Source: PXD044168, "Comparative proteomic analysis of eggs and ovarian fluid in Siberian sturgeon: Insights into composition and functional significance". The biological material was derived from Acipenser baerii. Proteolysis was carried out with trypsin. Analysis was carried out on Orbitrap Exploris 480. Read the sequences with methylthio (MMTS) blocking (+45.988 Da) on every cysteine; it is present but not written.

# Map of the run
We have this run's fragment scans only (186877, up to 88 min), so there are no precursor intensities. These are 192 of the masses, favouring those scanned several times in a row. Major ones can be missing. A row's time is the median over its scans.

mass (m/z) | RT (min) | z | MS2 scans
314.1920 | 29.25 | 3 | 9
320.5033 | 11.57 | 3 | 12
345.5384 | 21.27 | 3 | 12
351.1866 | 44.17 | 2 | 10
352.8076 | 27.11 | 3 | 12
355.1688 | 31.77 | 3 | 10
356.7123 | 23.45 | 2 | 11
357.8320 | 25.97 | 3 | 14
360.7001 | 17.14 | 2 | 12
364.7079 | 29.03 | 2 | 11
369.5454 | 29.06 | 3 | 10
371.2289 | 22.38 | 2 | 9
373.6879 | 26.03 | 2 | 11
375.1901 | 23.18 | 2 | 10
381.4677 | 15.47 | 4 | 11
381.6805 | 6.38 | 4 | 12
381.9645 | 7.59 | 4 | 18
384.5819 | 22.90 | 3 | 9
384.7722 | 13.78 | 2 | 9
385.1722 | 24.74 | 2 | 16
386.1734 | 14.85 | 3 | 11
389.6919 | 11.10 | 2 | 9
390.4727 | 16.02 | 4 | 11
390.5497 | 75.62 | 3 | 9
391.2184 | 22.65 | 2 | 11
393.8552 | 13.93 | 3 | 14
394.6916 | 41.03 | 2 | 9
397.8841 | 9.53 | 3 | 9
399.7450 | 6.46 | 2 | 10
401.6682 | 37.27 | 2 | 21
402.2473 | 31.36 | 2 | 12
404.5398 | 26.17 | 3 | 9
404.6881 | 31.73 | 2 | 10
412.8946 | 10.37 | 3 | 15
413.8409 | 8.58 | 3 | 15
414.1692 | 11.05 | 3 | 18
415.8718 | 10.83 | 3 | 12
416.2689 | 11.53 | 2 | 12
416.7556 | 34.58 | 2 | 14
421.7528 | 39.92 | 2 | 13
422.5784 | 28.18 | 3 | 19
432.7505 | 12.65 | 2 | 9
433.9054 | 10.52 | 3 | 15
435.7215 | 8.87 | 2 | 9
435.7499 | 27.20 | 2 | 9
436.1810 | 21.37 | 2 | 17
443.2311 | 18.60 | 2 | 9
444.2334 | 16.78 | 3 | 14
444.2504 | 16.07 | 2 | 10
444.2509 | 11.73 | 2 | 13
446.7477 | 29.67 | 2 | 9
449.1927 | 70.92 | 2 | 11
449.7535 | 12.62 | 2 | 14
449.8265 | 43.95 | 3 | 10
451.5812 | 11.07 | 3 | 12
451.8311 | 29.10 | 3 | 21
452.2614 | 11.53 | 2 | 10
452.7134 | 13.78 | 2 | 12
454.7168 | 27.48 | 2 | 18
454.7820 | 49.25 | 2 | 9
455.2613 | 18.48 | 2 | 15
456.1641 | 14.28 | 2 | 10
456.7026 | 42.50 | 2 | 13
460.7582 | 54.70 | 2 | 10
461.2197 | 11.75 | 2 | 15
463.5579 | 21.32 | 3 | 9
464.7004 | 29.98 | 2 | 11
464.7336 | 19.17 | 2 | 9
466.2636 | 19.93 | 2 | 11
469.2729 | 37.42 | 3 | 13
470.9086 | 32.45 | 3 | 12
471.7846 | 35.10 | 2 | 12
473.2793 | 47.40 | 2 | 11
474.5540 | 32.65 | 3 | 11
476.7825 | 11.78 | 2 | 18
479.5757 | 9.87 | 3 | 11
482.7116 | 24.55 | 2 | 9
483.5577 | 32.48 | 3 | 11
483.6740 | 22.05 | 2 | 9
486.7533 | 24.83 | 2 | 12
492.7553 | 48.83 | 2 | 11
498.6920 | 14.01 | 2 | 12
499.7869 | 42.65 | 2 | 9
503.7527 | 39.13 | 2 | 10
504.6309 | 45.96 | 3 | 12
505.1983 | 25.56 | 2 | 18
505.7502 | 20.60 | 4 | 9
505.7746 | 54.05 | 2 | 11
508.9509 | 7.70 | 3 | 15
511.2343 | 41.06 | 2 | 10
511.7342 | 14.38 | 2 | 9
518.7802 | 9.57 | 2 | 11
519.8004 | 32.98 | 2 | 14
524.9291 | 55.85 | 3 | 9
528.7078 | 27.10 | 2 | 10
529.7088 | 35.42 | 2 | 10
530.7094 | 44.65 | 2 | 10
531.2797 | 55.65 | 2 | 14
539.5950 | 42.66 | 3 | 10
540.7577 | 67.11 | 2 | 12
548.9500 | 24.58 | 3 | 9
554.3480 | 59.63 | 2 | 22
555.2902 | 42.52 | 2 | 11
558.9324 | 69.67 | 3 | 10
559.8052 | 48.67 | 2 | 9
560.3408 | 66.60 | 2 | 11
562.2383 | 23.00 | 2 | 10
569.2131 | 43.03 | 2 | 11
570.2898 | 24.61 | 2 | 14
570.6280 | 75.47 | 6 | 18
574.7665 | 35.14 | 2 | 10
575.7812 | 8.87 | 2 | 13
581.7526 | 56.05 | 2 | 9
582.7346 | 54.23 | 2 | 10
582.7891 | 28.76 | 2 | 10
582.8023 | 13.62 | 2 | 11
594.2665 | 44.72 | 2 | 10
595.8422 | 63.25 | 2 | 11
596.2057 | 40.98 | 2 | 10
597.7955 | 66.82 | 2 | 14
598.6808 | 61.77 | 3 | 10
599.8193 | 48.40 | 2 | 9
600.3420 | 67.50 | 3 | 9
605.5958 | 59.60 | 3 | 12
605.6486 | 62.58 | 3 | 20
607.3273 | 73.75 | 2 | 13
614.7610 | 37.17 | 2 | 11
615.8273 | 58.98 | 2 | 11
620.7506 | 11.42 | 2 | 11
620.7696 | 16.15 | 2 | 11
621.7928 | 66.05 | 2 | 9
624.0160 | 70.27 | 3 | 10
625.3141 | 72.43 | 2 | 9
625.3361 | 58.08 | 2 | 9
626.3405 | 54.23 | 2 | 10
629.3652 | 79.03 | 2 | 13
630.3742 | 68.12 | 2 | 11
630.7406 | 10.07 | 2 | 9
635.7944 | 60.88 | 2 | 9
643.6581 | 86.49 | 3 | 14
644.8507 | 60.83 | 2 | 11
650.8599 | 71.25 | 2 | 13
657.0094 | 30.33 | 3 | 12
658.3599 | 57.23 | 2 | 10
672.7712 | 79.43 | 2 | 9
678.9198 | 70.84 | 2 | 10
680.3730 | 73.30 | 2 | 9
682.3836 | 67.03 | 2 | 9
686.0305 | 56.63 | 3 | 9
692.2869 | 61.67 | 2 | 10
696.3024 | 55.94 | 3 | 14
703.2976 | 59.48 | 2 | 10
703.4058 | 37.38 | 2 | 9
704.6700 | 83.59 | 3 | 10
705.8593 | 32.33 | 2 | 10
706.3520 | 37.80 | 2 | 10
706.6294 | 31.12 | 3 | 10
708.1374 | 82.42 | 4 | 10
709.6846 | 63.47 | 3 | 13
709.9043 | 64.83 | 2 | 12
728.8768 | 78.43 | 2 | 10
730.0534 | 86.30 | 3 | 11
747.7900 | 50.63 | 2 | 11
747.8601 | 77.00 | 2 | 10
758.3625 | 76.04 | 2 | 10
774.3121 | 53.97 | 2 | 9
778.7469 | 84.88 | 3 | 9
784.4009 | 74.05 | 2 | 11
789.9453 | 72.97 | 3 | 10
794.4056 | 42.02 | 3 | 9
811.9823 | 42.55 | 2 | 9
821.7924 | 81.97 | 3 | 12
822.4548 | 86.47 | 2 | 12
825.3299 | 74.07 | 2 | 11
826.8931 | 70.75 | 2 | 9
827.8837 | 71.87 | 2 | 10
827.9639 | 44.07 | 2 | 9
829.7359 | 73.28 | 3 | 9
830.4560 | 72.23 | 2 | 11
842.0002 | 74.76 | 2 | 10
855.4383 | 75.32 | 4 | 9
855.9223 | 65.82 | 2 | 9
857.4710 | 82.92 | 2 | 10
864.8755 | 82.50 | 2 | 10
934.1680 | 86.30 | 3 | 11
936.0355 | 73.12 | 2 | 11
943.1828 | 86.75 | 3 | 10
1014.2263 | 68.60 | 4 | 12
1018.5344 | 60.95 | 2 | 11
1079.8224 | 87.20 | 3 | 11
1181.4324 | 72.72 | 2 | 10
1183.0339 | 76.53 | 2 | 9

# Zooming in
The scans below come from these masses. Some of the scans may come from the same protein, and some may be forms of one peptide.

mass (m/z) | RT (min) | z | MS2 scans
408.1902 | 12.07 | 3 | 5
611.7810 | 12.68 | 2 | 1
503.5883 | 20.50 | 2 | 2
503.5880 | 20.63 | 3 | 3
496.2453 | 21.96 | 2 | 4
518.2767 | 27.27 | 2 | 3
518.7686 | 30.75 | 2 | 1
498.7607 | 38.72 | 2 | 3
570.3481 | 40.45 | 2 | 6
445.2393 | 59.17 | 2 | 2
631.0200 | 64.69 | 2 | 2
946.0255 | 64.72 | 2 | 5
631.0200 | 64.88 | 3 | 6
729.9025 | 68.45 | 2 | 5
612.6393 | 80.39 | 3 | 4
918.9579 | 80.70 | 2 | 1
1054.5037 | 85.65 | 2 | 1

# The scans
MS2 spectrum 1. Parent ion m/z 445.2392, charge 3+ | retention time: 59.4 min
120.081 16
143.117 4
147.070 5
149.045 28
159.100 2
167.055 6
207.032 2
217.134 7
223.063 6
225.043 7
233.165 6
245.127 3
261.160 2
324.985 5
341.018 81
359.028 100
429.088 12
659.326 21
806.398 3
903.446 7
Sequence: FLGIPFPSHYR
Confidence in the match: fairly confident, 90%
Source protein: Zona pellucida sperm-binding protein 2 (EOD39_10528, A0A662YVN6, Acipenser ruthenus)
Matched peaks:
* 120.081 = F immonium
* 233.165 = a2
* 261.160 = b2
* 659.326 = y5
* 806.398 = y6
* 903.446 = y7

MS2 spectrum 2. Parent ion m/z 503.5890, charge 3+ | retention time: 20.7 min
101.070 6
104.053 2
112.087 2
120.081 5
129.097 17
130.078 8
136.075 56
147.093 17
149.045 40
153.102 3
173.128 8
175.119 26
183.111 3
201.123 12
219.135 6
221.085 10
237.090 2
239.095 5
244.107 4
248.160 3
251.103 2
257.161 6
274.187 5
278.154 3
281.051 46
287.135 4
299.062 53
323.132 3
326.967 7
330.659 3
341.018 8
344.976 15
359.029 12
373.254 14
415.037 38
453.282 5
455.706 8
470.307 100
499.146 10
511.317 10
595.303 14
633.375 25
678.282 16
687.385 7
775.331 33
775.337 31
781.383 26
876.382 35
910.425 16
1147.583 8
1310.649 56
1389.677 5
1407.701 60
Sequence: TPYRDQDYPVVR
Confidence in the match: confident, 99%
Source protein: Zona pellucida sperm-binding protein 2 (EOD39_10528, A0A662YVN6, Acipenser ruthenus)
Matched peaks:
* 101.070 = Q immonium
* 112.087 = R-NH3 immonium
* 136.075 = Y immonium
* 175.119 = y1
* 257.161 = y2-NH3
* 274.187 = y2
* 373.254 = y3
* 453.282 = y4-NH3
* 470.307 = y4
* 633.375 = y5
* 775.337 = int PYRDQD
* 876.382 = b7
* 1147.583 = y9
* 1310.649 = y10
* 1389.677 = y11-H2O
* 1407.701 = y11

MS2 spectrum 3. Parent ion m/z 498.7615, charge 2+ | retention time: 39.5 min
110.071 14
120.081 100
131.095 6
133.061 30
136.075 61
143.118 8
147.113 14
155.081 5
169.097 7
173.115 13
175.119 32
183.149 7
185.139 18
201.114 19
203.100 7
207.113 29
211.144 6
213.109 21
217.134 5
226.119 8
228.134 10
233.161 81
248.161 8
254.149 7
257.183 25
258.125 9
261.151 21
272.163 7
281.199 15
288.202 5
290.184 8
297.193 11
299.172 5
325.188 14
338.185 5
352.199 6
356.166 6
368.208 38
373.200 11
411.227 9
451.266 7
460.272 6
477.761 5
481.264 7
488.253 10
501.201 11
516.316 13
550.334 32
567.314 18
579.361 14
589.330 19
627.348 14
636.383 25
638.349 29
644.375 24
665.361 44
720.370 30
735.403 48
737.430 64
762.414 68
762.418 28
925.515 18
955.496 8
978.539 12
Sequence: AYPDVLYR
Confidence in the match: confident, 99%
Source protein: Zona pellucida sperm-binding protein 2 (EOD39_10528, A0A662YVN6, Acipenser ruthenus)
Matched peaks:
* 136.075 = Y immonium
* 175.119 = y1
* 207.113 = a2
* 338.185 = y2
* 373.200 = y6-NH3++
* 451.266 = y3
* 550.334 = y4
* 665.361 = y5
* 762.414 = y6

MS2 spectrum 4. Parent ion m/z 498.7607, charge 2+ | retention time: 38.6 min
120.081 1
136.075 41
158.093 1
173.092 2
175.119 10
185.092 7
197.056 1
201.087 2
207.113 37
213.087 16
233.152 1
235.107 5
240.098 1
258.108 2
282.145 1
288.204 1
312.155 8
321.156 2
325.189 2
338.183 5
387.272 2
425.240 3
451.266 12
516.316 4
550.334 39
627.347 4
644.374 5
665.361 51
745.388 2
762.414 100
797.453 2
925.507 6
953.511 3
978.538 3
Same precursor as scan 3. The peaks in common include scan 3's y1, y2, y3, y4, y5 and y6.
Sequence: AYPDVLYR
Confidence in the match: confident, 99%
Source protein: Zona pellucida sperm-binding protein 2 (EOD39_10528, A0A662YVN6, Acipenser ruthenus)
Matched peaks:
* 136.075 = Y immonium
* 158.093 = y1-NH3
* 175.119 = y1
* 185.092 = int PD-CO
* 207.113 = a2
* 213.087 = int PD
* 235.107 = b2
* 312.155 = int PDV
* 321.156 = y2-NH3
* 338.183 = y2
* 425.240 = int PDVL
* 451.266 = y3
* 550.334 = y4
* 665.361 = y5
* 745.388 = y6-NH3
* 762.414 = y6

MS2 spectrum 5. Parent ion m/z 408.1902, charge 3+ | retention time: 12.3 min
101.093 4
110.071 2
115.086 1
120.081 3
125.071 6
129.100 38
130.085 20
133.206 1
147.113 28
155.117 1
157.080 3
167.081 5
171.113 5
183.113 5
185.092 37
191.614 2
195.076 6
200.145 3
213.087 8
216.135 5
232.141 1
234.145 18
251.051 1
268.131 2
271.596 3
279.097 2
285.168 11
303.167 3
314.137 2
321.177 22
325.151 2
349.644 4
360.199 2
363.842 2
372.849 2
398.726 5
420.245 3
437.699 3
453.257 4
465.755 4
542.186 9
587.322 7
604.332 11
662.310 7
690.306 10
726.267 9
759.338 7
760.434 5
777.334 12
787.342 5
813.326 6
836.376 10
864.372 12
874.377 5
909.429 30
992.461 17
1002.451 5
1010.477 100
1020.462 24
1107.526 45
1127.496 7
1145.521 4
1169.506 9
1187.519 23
Sequence: DPTCRPSVSSK
Confidence in the match: confident, 99%
Source protein: Zona pellucida sperm-binding protein 2 (EOD39_10528, A0A662YVN6, Acipenser ruthenus)
Matched peaks:
* 130.085 = y1-NH3
* 147.113 = y1
* 185.092 = a2
* 195.076 = b2-H2O
* 213.087 = b2
* 216.135 = y2-H2O
* 234.145 = y2
* 251.051 = int TC
* 303.167 = y3-H2O
* 314.137 = b3
* 321.177 = y3
* 349.644 = b6-H2O++
* 420.245 = y4
* 604.332 = y6
* 760.434 = y7
* 909.429 = y8
* 992.461 = y9-H2O
* 1010.477 = y9
* 1107.526 = y10

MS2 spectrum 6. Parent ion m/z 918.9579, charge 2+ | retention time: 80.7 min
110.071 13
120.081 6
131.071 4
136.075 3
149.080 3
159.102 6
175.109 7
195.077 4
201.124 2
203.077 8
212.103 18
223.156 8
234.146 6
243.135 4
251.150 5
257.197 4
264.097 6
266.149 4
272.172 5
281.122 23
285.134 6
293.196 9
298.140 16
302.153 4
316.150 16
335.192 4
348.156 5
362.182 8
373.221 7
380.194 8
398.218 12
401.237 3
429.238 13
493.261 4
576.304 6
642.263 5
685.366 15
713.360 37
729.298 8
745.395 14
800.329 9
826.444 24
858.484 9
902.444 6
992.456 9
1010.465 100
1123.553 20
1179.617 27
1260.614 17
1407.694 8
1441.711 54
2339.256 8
Sequence: DSLLFHIPLASCGTTSK with an M+1 precursor
Confidence in the match: confident, 99%
Source protein: Zona pellucida sperm-binding protein 2 (EOD39_10528, A0A662YVN6, Acipenser ruthenus)
Matched peaks:
* 110.071 = H immonium
* 120.081 = F immonium
* 201.124 = int SL
* 223.156 = int HI-CO
* 234.146 = y2
* 251.150 = int HI
* 285.134 = int FH
* 298.140 = b3-H2O
* 316.150 = b3
* 335.192 = y3
* 398.218 = int LFH
* 429.238 = b4
* 493.261 = y5
* 576.304 = b5
* 642.263 = y6
* 685.366 = a6
* 713.360 = b6
* 729.298 = y7
* 800.329 = y8
* 826.444 = b7
* 992.456 = y10-H2O
* 1010.465 = y10
* 1123.553 = y11
* 1260.614 = y12
* 1407.694 = y13

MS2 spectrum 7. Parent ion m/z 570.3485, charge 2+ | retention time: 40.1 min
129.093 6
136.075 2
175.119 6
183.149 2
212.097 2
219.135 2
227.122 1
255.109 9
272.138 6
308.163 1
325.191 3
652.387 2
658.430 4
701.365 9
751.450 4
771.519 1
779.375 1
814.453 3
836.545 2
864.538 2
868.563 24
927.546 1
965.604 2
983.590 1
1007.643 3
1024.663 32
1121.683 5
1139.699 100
Sequence: DRPLLGVITR
Confidence in the match: confident, 99%
Source protein: Zona pellucida sperm-binding protein 2 (EOD39_10528, A0A662YVN6, Acipenser ruthenus)
Matched peaks:
* 175.119 = y1
* 255.109 = b2-NH3
* 272.138 = b2
* 652.387 = b6
* 658.430 = y6
* 751.450 = b7
* 771.519 = y7
* 836.545 = a8
* 864.538 = b8
* 868.563 = y8
* 965.604 = b9
* 1007.643 = y9-NH3
* 1024.663 = y9
* 1139.699 = precursor

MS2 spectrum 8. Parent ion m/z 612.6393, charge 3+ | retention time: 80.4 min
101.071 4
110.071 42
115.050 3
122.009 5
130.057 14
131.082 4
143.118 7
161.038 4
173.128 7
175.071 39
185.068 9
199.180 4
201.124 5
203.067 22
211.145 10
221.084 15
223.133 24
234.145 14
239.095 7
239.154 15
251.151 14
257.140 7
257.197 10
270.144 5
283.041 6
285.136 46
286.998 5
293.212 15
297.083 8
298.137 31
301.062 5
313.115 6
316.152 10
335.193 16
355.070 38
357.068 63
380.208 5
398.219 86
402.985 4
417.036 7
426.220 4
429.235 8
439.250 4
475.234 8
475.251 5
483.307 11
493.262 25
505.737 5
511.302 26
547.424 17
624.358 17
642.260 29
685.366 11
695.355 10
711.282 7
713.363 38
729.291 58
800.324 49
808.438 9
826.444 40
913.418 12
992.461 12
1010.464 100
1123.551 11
Sequence: DSLLFHIPLASCGTTSK
Confidence in the match: confident, 99%
Source protein: Zona pellucida sperm-binding protein 2 (EOD39_10528, A0A662YVN6, Acipenser ruthenus)
Matched peaks:
* 110.071 = H immonium
* 173.128 = int SL-CO
* 175.071 = a2
* 201.124 = int SL
* 203.067 = b2
* 211.145 = int IP
* 234.145 = y2
* 251.151 = int HI
* 257.140 = int FH-CO
* 285.136 = int FH
* 298.137 = b3-H2O
* 316.152 = b3
* 335.193 = y3
* 398.219 = int LFH
* 429.235 = b4
* 475.251 = y5-H2O
* 493.262 = y5
* 505.737 = y10++
* 511.302 = int LLFH
* 642.260 = y6
* 685.366 = a6
* 695.355 = b6-H2O
* 711.282 = y7-H2O
* 713.363 = b6
* 729.291 = y7
* 800.324 = y8
* 808.438 = b7-H2O
* 826.444 = b7
* 913.418 = y9
* 992.461 = y10-H2O
* 1010.464 = y10
* 1123.551 = y11

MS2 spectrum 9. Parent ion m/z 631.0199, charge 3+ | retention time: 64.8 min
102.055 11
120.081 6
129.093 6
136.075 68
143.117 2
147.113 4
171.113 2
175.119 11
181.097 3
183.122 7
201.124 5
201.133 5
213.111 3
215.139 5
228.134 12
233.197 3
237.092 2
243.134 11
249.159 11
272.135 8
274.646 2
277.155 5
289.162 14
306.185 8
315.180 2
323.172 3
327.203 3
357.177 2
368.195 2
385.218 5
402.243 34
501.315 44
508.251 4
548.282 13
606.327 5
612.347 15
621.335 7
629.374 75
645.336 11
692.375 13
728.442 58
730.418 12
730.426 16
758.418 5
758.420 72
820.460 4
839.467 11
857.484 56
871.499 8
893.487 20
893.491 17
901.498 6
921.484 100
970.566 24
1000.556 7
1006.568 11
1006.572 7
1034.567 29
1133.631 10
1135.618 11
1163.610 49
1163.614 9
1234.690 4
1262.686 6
Sequence: YLRDPLYLEVQVLNR
Confidence in the match: confident, 99%
Source protein: Zona pellucida sperm-binding protein 2 (EOD39_10528, A0A662YVN6, Acipenser ruthenus)
Matched peaks:
* 102.055 = E immonium
* 136.075 = Y immonium
* 175.119 = y1
* 215.139 = int LE-CO
* 228.134 = int VQ
* 243.134 = int LE
* 249.159 = a2
* 272.135 = y2-NH3
* 274.646 = b4++
* 277.155 = b2
* 289.162 = y2
* 323.172 = b5++
* 327.203 = int VQV
* 357.177 = int EVQ
* 385.218 = y3-NH3
* 402.243 = y3
* 501.315 = y4
* 548.282 = b4
* 612.347 = y5-NH3
* 629.374 = y5
* 645.336 = b5
* 728.442 = y6
* 730.426 = a6
* 758.420 = b6
* 839.467 = y7-H2O
* 857.484 = y7
* 893.487 = a7
* 921.484 = b7
* 970.566 = y8
* 1006.572 = a8
* 1034.567 = b8
* 1133.631 = y9
* 1135.618 = a9
* 1163.610 = b9
* 1234.690 = a10
* 1262.686 = b10

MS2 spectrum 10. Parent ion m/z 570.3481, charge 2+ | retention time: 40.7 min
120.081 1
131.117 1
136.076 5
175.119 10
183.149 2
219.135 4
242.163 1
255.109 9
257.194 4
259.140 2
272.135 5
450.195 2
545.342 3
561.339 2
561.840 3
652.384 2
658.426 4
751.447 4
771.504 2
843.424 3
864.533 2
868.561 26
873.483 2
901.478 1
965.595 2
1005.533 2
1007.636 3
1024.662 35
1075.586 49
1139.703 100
Same precursor as scan 7. Recurring here: that scan's b6, b7, b8, y1, y6, y7, y8 and y9.
Sequence: DRPLLGVITR
Confidence in the match: confident, 99%
Source protein: Zona pellucida sperm-binding protein 2 (EOD39_10528, A0A662YVN6, Acipenser ruthenus)
Matched peaks:
* 175.119 = y1
* 255.109 = b2-NH3
* 259.140 = y2-NH3
* 272.135 = b2
* 545.342 = y5
* 561.339 = precursor-H2O++
* 561.840 = precursor-NH3++
* 652.384 = b6
* 658.426 = y6
* 751.447 = b7
* 771.504 = y7
* 864.533 = b8
* 868.561 = y8
* 1007.636 = y9-NH3
* 1024.662 = y9

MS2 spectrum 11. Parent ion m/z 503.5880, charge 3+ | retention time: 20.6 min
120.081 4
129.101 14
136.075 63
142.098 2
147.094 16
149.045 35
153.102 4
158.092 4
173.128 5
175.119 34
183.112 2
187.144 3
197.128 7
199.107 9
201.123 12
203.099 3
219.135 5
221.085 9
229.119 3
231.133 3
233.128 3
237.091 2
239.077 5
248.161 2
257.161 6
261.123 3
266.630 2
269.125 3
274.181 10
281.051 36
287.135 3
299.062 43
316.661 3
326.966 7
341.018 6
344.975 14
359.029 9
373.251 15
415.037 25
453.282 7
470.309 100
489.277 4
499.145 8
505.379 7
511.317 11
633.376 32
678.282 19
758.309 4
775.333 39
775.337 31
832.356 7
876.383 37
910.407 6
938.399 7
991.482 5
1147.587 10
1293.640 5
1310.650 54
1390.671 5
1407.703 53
The same precursor as scan 2 and at about the same time. Shared peaks include scan 2's b7, y1, y3, y4, y5, y9, y10 and y11.
Sequence: TPYRDQDYPVVR
Confidence in the match: confident, 99%
Source protein: Zona pellucida sperm-binding protein 2 (EOD39_10528, A0A662YVN6, Acipenser ruthenus)
Matched peaks:
* 136.075 = Y immonium
* 158.092 = y1-NH3
* 175.119 = y1
* 197.128 = int PV
* 199.107 = b2
* 233.128 = int PY-CO
* 257.161 = y2-NH3
* 261.123 = int PY
* 373.251 = y3
* 453.282 = y4-NH3
* 470.309 = y4
* 633.376 = y5
* 775.337 = int PYRDQD
* 876.383 = b7
* 991.482 = y8
* 1147.587 = y9
* 1310.650 = y10
* 1390.671 = y11-NH3
* 1407.703 = y11

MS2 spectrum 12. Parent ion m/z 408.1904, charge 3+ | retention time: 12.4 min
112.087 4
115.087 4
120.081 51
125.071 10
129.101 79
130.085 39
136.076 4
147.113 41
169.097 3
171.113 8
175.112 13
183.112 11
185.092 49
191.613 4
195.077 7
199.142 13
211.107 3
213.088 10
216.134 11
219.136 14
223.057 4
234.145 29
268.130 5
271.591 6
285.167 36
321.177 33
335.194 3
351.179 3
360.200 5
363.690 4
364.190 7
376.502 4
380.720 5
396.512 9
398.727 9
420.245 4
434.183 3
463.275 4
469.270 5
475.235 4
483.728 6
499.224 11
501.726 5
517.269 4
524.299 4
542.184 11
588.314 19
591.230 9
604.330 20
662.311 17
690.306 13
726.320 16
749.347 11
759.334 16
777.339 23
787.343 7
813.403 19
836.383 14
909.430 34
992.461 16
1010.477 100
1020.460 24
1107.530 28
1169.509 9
Same precursor as scan 5 and at about the same time. The peaks in common include scan 5's y1, y2, y3, y4, y6, y8, y9 and y10.
Sequence: DPTCRPSVSSK
Confidence in the match: confident, 99%
Source protein: Zona pellucida sperm-binding protein 2 (EOD39_10528, A0A662YVN6, Acipenser ruthenus)
Matched peaks:
* 112.087 = R-NH3 immonium
* 129.101 = y1-H2O
* 130.085 = y1-NH3
* 147.113 = y1
* 185.092 = a2
* 195.077 = b2-H2O
* 213.088 = b2
* 216.134 = y2-H2O
* 234.145 = y2
* 321.177 = y3
* 380.720 = y7++
* 420.245 = y4
* 604.330 = y6
* 909.430 = y8
* 992.461 = y9-H2O
* 1010.477 = y9
* 1107.530 = y10

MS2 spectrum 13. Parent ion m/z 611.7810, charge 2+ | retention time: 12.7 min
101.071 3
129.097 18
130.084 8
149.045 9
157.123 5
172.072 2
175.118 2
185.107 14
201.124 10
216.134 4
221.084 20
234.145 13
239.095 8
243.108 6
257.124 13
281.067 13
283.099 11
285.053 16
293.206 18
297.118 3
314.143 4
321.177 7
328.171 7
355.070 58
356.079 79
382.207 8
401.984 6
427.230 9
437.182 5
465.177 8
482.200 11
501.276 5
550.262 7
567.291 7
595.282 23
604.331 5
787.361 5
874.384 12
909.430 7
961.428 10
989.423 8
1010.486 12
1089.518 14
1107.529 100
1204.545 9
Same neutral mass as scan 5, in a different charge state and at about the same time. Recurring here: that scan's y2, y3, y6, y8, y9 and y10.
Sequence: DPTCRPSVSSK
Confidence in the match: confident, 99%
Source protein: Zona pellucida sperm-binding protein 2 (EOD39_10528, A0A662YVN6, Acipenser ruthenus)
Matched peaks:
* 216.134 = y2-H2O
* 234.145 = y2
* 321.177 = y3
* 604.331 = y6
* 909.430 = y8
* 961.428 = a9
* 989.423 = b9
* 1010.486 = y9
* 1089.518 = y10-H2O
* 1107.529 = y10

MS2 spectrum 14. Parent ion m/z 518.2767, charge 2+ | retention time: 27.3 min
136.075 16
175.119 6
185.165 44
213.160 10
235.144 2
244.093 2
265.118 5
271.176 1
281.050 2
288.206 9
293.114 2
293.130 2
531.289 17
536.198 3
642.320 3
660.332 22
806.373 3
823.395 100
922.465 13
Sequence: LVYENEIR
Confidence in the match: confident, 99%
Source protein: Zona pellucida sperm-binding protein 2 (EOD39_10528, A0A662YVN6, Acipenser ruthenus)
Matched peaks:
* 136.075 = Y immonium
* 175.119 = y1
* 185.165 = a2
* 213.160 = b2
* 244.093 = int EN
* 265.118 = int YE-CO
* 271.176 = y2-NH3
* 288.206 = y2
* 293.114 = int YE
* 531.289 = y4
* 536.198 = int YENE
* 642.320 = y5-H2O
* 660.332 = y5
* 806.373 = y6-NH3
* 823.395 = y6
* 922.465 = y7

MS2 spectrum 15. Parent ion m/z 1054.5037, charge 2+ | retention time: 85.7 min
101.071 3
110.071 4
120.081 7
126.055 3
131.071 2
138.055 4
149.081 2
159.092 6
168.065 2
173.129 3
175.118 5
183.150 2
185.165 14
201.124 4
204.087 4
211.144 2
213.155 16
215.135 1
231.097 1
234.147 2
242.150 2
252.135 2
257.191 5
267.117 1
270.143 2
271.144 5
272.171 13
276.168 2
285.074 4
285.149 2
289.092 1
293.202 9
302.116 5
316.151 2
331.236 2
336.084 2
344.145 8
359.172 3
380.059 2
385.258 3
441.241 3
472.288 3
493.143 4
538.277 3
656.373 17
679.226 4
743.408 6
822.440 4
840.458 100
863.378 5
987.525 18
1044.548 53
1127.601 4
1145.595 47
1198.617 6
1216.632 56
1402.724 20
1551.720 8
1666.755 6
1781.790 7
Sequence: LVLDDCWATGFPSPSSLPR with an M+1 precursor
Confidence in the match: confident, 99%
Source protein: Zona pellucida sperm-binding protein 2 (EOD39_10528, A0A662YVN6, Acipenser ruthenus)
Matched peaks:
* 120.081 = F immonium
* 159.092 = W immonium
* 173.129 = int SL-CO
* 175.118 = y1
* 183.150 = int LP-CO
* 185.165 = a2
* 201.124 = int SL
* 211.144 = int LP
* 272.171 = y2
* 336.084 = int CW
* 344.145 = int LDD
* 359.172 = int WAT
* 380.059 = int DDC
* 385.258 = y3
* 472.288 = y4
* 493.143 = int LDDC
* 538.277 = b5-H2O
* 656.373 = y6
* 743.408 = y7
* 822.440 = y8-H2O
* 840.458 = y8
* 987.525 = y9
* 1044.548 = y10
* 1127.601 = y11-H2O
* 1145.595 = y11
* 1198.617 = y12-H2O
* 1216.632 = y12
* 1402.724 = y13
* 1551.720 = y14
* 1666.755 = y15
* 1781.790 = y16

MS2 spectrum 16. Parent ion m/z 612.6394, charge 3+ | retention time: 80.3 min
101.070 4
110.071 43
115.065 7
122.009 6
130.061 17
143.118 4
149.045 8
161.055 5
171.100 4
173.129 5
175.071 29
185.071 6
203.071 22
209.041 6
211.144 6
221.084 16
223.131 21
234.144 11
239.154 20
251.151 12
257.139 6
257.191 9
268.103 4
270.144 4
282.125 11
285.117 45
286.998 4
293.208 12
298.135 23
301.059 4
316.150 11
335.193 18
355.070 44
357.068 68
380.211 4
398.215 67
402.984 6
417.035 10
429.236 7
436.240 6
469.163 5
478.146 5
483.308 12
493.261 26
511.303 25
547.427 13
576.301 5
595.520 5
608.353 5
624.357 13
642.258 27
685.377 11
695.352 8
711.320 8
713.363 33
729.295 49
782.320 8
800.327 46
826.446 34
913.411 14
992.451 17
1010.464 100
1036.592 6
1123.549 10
Same precursor as scan 8 and at about the same time. The peaks in common include that scan's y3, y5, y6, y7, y8, y9, y10 and y11.
Sequence: DSLLFHIPLASCGTTSK
Confidence in the match: confident, 99%
Source protein: Zona pellucida sperm-binding protein 2 (EOD39_10528, A0A662YVN6, Acipenser ruthenus)
Matched peaks:
* 110.071 = H immonium
* 175.071 = a2
* 211.144 = int IP
* 234.144 = y2
* 251.151 = int HI
* 316.150 = b3
* 335.193 = y3
* 398.215 = int LFH
* 429.236 = b4
* 436.240 = y4
* 493.261 = y5
* 511.303 = int LLFH
* 576.301 = b5
* 642.258 = y6
* 695.352 = b6-H2O
* 713.363 = b6
* 729.295 = y7
* 782.320 = y8-H2O
* 800.327 = y8
* 826.446 = b7
* 913.411 = y9
* 992.451 = y10-H2O
* 1010.464 = y10
* 1036.592 = b9
* 1123.549 = y11

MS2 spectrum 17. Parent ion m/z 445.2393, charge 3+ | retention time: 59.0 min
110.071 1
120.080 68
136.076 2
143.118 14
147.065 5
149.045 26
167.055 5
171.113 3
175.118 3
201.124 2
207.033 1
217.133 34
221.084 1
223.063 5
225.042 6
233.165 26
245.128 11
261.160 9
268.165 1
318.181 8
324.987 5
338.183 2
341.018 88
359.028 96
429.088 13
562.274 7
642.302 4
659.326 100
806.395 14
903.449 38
Same precursor as scan 1 and at about the same time. The peaks in common include that scan's b2, y5, y6 and y7.
Sequence: FLGIPFPSHYR
Confidence in the match: confident, 99%
Source protein: Zona pellucida sperm-binding protein 2 (EOD39_10528, A0A662YVN6, Acipenser ruthenus)
Matched peaks:
* 110.071 = H immonium
* 120.080 = F immonium
* 136.076 = Y immonium
* 143.118 = int LG-CO
* 171.113 = int LG
* 175.118 = y1
* 217.133 = int PF-CO
* 233.165 = a2
* 245.128 = int PF
* 261.160 = b2
* 268.165 = int GIP
* 318.181 = b3
* 338.183 = y2
* 562.274 = y4
* 642.302 = y5-NH3
* 659.326 = y5
* 806.395 = y6
* 903.449 = y7

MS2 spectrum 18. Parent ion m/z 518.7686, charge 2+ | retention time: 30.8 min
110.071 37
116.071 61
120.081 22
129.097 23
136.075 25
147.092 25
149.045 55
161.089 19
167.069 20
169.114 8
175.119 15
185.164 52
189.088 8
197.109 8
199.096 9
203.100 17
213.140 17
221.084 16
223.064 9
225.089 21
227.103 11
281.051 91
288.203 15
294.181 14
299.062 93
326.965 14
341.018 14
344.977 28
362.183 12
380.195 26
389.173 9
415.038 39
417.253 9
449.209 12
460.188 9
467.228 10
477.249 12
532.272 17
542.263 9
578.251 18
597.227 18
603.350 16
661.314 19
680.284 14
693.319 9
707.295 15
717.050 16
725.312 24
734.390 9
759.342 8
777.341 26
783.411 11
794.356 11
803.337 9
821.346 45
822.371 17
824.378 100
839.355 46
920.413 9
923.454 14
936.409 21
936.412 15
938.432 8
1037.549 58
Against scan 14, this peptide measures about 0.98 Da heavier. The peaks in common include that scan's y1 and y2. Moved by the same mass: that scan's y4 to 532.272, y5 to 661.314, y6 to 824.378, y7 to 923.454.
Sequence: LVYEN(+0.98)EIR
Confidence in the match: confident, 99%
Source protein: Zona pellucida sperm-binding protein 2 (EOD39_10528, A0A662YVN6, Acipenser ruthenus)
Matched peaks:
* 136.075 = Y immonium
* 175.119 = y1
* 185.164 = a2
* 288.203 = y2
* 532.272 = y4
* 661.314 = y5
* 824.378 = y6
* 923.454 = y7

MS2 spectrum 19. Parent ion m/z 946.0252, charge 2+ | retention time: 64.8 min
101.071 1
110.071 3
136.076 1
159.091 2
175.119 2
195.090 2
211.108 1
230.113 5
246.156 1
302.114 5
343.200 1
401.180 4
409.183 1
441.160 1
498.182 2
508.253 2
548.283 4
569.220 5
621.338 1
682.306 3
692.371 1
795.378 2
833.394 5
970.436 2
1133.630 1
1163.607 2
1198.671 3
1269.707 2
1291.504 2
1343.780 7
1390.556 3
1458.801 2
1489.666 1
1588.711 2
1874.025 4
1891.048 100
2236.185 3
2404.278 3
Same neutral mass as scan 9, in a different charge state and at about the same time. Recurring here: that scan's b4, b9, y1 and y9.
Sequence: YLRDPLYLEVQVLNR
Confidence in the match: fairly confident, 90%
Source protein: Zona pellucida sperm-binding protein 2 (EOD39_10528, A0A662YVN6, Acipenser ruthenus)
Matched peaks:
* 101.071 = Q immonium
* 136.076 = Y immonium
* 175.119 = y1
* 548.283 = b4
* 1133.630 = y9
* 1163.607 = b9
* 1343.780 = y11
* 1458.801 = y12
* 1891.048 = precursor

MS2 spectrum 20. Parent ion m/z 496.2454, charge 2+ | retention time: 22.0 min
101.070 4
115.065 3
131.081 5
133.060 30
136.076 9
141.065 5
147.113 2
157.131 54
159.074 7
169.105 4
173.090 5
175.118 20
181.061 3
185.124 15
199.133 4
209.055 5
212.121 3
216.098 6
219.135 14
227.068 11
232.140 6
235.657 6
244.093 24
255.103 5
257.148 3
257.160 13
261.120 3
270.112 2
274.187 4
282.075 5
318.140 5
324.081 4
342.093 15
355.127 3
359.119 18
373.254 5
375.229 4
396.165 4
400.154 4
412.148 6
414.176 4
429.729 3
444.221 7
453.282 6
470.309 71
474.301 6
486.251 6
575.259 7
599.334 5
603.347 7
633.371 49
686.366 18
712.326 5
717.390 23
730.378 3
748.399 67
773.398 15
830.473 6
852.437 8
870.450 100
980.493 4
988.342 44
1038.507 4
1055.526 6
Compared with scan 11, this peptide measures about 517.27 Da lighter. Shared peaks include that scan's y1, y3, y4 and y5. Shifted by that mass: that scan's b7 to 359.119 (b3 here).
Sequence: DQDYPVVR
Confidence in the match: confident, 99%
Source protein: Zona pellucida sperm-binding protein 2 (EOD39_10528, A0A662YVN6, Acipenser ruthenus)
Matched peaks:
* 101.070 = Q immonium
* 136.076 = Y immonium
* 175.118 = y1
* 216.098 = a2
* 227.068 = b2-NH3
* 235.657 = y4++
* 244.093 = b2
* 257.160 = y2-NH3
* 274.187 = y2
* 342.093 = b3-NH3
* 359.119 = b3
* 373.254 = y3
* 429.729 = y7-H2O++
* 453.282 = y4-NH3
* 470.309 = y4
* 633.371 = y5
* 748.399 = y6
Further peaks fit a co-eluting peptide: SAINEVVTR, 2+, precursor 494.77. Ions: y4 474.301, y5 603.347, y6 717.390, y7 830.473

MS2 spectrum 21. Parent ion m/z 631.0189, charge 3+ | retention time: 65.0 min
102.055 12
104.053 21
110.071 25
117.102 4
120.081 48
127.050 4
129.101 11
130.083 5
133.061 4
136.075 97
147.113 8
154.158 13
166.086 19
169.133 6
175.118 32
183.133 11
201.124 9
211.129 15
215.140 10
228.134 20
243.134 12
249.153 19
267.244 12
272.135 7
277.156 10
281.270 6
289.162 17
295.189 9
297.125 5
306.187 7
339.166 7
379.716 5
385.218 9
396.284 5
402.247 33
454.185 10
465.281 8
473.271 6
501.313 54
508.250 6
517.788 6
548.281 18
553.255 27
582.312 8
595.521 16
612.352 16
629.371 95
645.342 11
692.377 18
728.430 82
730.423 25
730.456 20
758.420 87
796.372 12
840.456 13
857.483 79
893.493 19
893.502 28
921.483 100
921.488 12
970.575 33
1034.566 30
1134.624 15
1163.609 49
The same neutral mass as scan 19, at another charge and at about the same time. The peaks in common include scan 19's b4, b9 and y1.
Sequence: YLRDPLYLEVQVLNR
Confidence in the match: confident, 99%
Source protein: Zona pellucida sperm-binding protein 2 (EOD39_10528, A0A662YVN6, Acipenser ruthenus)
Matched peaks:
* 102.055 = E immonium
* 136.075 = Y immonium
* 175.118 = y1
* 215.140 = int LE-CO
* 228.134 = int VQ
* 243.134 = int LE
* 272.135 = y2-NH3
* 277.156 = b2
* 289.162 = y2
* 379.716 = b6++
* 385.218 = y3-NH3
* 402.247 = y3
* 501.313 = y4
* 517.788 = b8++
* 548.281 = b4
* 582.312 = b9++
* 612.352 = y5-NH3
* 629.371 = y5
* 645.342 = b5
* 728.430 = y6
* 730.423 = a6
* 758.420 = b6
* 840.456 = y7-NH3
* 857.483 = y7
* 893.493 = a7
* 921.483 = b7
* 970.575 = y8
* 1034.566 = b8
* 1163.609 = b9

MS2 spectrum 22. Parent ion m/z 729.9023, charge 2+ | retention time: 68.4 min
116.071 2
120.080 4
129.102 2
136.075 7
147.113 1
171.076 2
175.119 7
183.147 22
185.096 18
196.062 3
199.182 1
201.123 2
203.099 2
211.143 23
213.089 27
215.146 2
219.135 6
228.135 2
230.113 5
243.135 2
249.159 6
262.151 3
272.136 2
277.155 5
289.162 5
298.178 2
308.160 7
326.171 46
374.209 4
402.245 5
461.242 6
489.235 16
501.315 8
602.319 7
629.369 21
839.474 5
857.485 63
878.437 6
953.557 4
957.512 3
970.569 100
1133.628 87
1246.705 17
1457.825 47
Relative to scan 21, this peptide measures about 432.24 Da lighter. The peaks in common include that scan's y1, y2, y3, y4, y5, y7 and y8. Moved by the same mass: that scan's b6 to 326.171 (b3 here), b7 to 489.235 (b4 here), b8 to 602.319 (b5 here).
Sequence: DPLYLEVQVLNR
Confidence in the match: confident, 99%
Source protein: Zona pellucida sperm-binding protein 2 (EOD39_10528, A0A662YVN6, Acipenser ruthenus)
Matched peaks:
* 136.075 = Y immonium
* 175.119 = y1
* 183.147 = int PL-CO
* 211.143 = int PL
* 213.089 = b2
* 228.135 = int VQ
* 243.135 = int LE
* 249.159 = int LY-CO
* 272.136 = y2-NH3
* 277.155 = int LY
* 289.162 = y2
* 298.178 = a3
* 308.160 = b3-H2O
* 326.171 = b3
* 374.209 = int PLY
* 402.245 = y3
* 461.242 = a4
* 489.235 = b4
* 501.315 = y4
* 602.319 = b5
* 629.369 = y5
* 839.474 = y7-H2O
* 857.485 = y7
* 970.569 = y8
* 1133.628 = y9
* 1246.705 = y10

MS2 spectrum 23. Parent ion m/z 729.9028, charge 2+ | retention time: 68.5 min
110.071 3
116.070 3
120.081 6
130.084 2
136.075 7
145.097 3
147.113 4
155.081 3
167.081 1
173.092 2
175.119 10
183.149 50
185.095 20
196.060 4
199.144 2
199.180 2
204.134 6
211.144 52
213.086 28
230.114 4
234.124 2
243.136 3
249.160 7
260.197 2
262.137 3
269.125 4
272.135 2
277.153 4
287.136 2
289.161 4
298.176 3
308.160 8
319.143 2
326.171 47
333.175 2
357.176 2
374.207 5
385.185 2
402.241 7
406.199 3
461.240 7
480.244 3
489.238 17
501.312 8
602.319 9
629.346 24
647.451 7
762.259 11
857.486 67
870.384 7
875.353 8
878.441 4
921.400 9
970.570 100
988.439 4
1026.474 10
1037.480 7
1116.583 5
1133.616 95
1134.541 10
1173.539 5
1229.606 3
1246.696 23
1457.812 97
The same precursor as scan 22 and at about the same time. Recurring here: scan 22's y1, y2, y3, y4, y7, y8, y9 and y10.
Sequence: DPLYLEVQVLNR
Confidence in the match: confident, 99%
Source protein: Zona pellucida sperm-binding protein 2 (EOD39_10528, A0A662YVN6, Acipenser ruthenus)
Matched peaks:
* 136.075 = Y immonium
* 175.119 = y1
* 183.149 = int PL-CO
* 185.095 = a2
* 211.144 = int PL
* 213.086 = b2
* 249.160 = int LY-CO
* 272.135 = y2-NH3
* 277.153 = int LY
* 289.161 = y2
* 298.176 = a3
* 308.160 = b3-H2O
* 326.171 = b3
* 357.176 = int EVQ
* 374.207 = int PLY
* 402.241 = y3
* 406.199 = int YLE
* 461.240 = a4
* 489.238 = b4
* 501.312 = y4
* 602.319 = b5
* 857.486 = y7
* 970.570 = y8
* 1116.583 = y9-NH3
* 1133.616 = y9
* 1246.696 = y10
Further peaks fit a co-eluting peptide: ATNFGVQLCFEGK, 2+, precursor 730.34. Ions: y1 147.113, b2 173.092, y2 204.134, b3 287.136, y3 333.175, y4 480.244, y7 870.384, y9 1026.474, y10 1173.539

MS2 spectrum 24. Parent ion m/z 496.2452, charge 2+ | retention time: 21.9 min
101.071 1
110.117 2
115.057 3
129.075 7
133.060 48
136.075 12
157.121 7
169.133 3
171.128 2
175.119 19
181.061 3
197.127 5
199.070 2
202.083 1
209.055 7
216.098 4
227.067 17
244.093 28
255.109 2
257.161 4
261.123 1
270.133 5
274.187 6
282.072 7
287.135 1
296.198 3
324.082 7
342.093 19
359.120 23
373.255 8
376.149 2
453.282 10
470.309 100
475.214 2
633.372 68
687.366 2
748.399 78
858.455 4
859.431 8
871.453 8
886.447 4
The same precursor as scan 20 and at about the same time. Recurring here: that scan's b2, b3, y1, y2, y3, y4, y5 and y6.
Sequence: DQDYPVVR
Confidence in the match: confident, 99%
Source protein: Zona pellucida sperm-binding protein 2 (EOD39_10528, A0A662YVN6, Acipenser ruthenus)
Matched peaks:
* 101.071 = Q immonium
* 136.075 = Y immonium
* 169.133 = int PV-CO
* 175.119 = y1
* 197.127 = int PV
* 216.098 = a2
* 227.067 = b2-NH3
* 244.093 = b2
* 257.161 = y2-NH3
* 261.123 = int YP
* 274.187 = y2
* 296.198 = int PVV
* 342.093 = b3-NH3
* 359.120 = b3
* 373.255 = y3
* 376.149 = int DYP
* 453.282 = y4-NH3
* 470.309 = y4
* 633.372 = y5
* 748.399 = y6
* 858.455 = y7-H2O
* 859.431 = y7-NH3

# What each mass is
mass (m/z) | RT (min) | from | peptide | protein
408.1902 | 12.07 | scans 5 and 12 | DPTCRPSVSSK | Zona pellucida sperm-binding protein 2 (A0A662YVN6)
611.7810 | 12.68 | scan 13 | DPTCRPSVSSK | Zona pellucida sperm-binding protein 2 (A0A662YVN6)
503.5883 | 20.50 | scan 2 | TPYRDQDYPVVR | Zona pellucida sperm-binding protein 2 (A0A662YVN6)
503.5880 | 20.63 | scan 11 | TPYRDQDYPVVR | Zona pellucida sperm-binding protein 2 (A0A662YVN6)
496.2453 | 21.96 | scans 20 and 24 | DQDYPVVR | Zona pellucida sperm-binding protein 2 (A0A662YVN6)
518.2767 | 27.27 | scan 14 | LVYENEIR | Zona pellucida sperm-binding protein 2 (A0A662YVN6)
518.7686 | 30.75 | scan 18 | LVYEN(+0.98)EIR | Zona pellucida sperm-binding protein 2 (A0A662YVN6)
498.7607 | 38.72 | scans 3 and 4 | AYPDVLYR | Zona pellucida sperm-binding protein 2 (A0A662YVN6)
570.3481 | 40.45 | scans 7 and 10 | DRPLLGVITR | Zona pellucida sperm-binding protein 2 (A0A662YVN6)
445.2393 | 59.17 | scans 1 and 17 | FLGIPFPSHYR | Zona pellucida sperm-binding protein 2 (A0A662YVN6)
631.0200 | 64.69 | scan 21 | YLRDPLYLEVQVLNR | Zona pellucida sperm-binding protein 2 (A0A662YVN6)
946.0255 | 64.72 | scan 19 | YLRDPLYLEVQVLNR | Zona pellucida sperm-binding protein 2 (A0A662YVN6)
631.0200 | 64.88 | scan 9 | YLRDPLYLEVQVLNR | Zona pellucida sperm-binding protein 2 (A0A662YVN6)
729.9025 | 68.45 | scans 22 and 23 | DPLYLEVQVLNR | Zona pellucida sperm-binding protein 2 (A0A662YVN6)
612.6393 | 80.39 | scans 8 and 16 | DSLLFHIPLASCGTTSK | Zona pellucida sperm-binding protein 2 (A0A662YVN6)
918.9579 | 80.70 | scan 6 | DSLLFHIPLASCGTTSK with an M+1 precursor | Zona pellucida sperm-binding protein 2 (A0A662YVN6)
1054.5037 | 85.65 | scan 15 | LVLDDCWATGFPSPSSLPR with an M+1 precursor | Zona pellucida sperm-binding protein 2 (A0A662YVN6)

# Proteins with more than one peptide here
- Scans 1, 2, 3, 4, 5, 6, 7, 8, 9, 10, 11, 12, 13, 14, 15, 16, 17, 18, 19, 20, 21, 22, 23 and 24: 11 peptides of Zona pellucida sperm-binding protein 2 (EOD39_10528, A0A662YVN6, Acipenser ruthenus). These scans cover residues 447-474, 480-487, 492-501, 546-580, 587-605 and 630-640 of its 744 residues.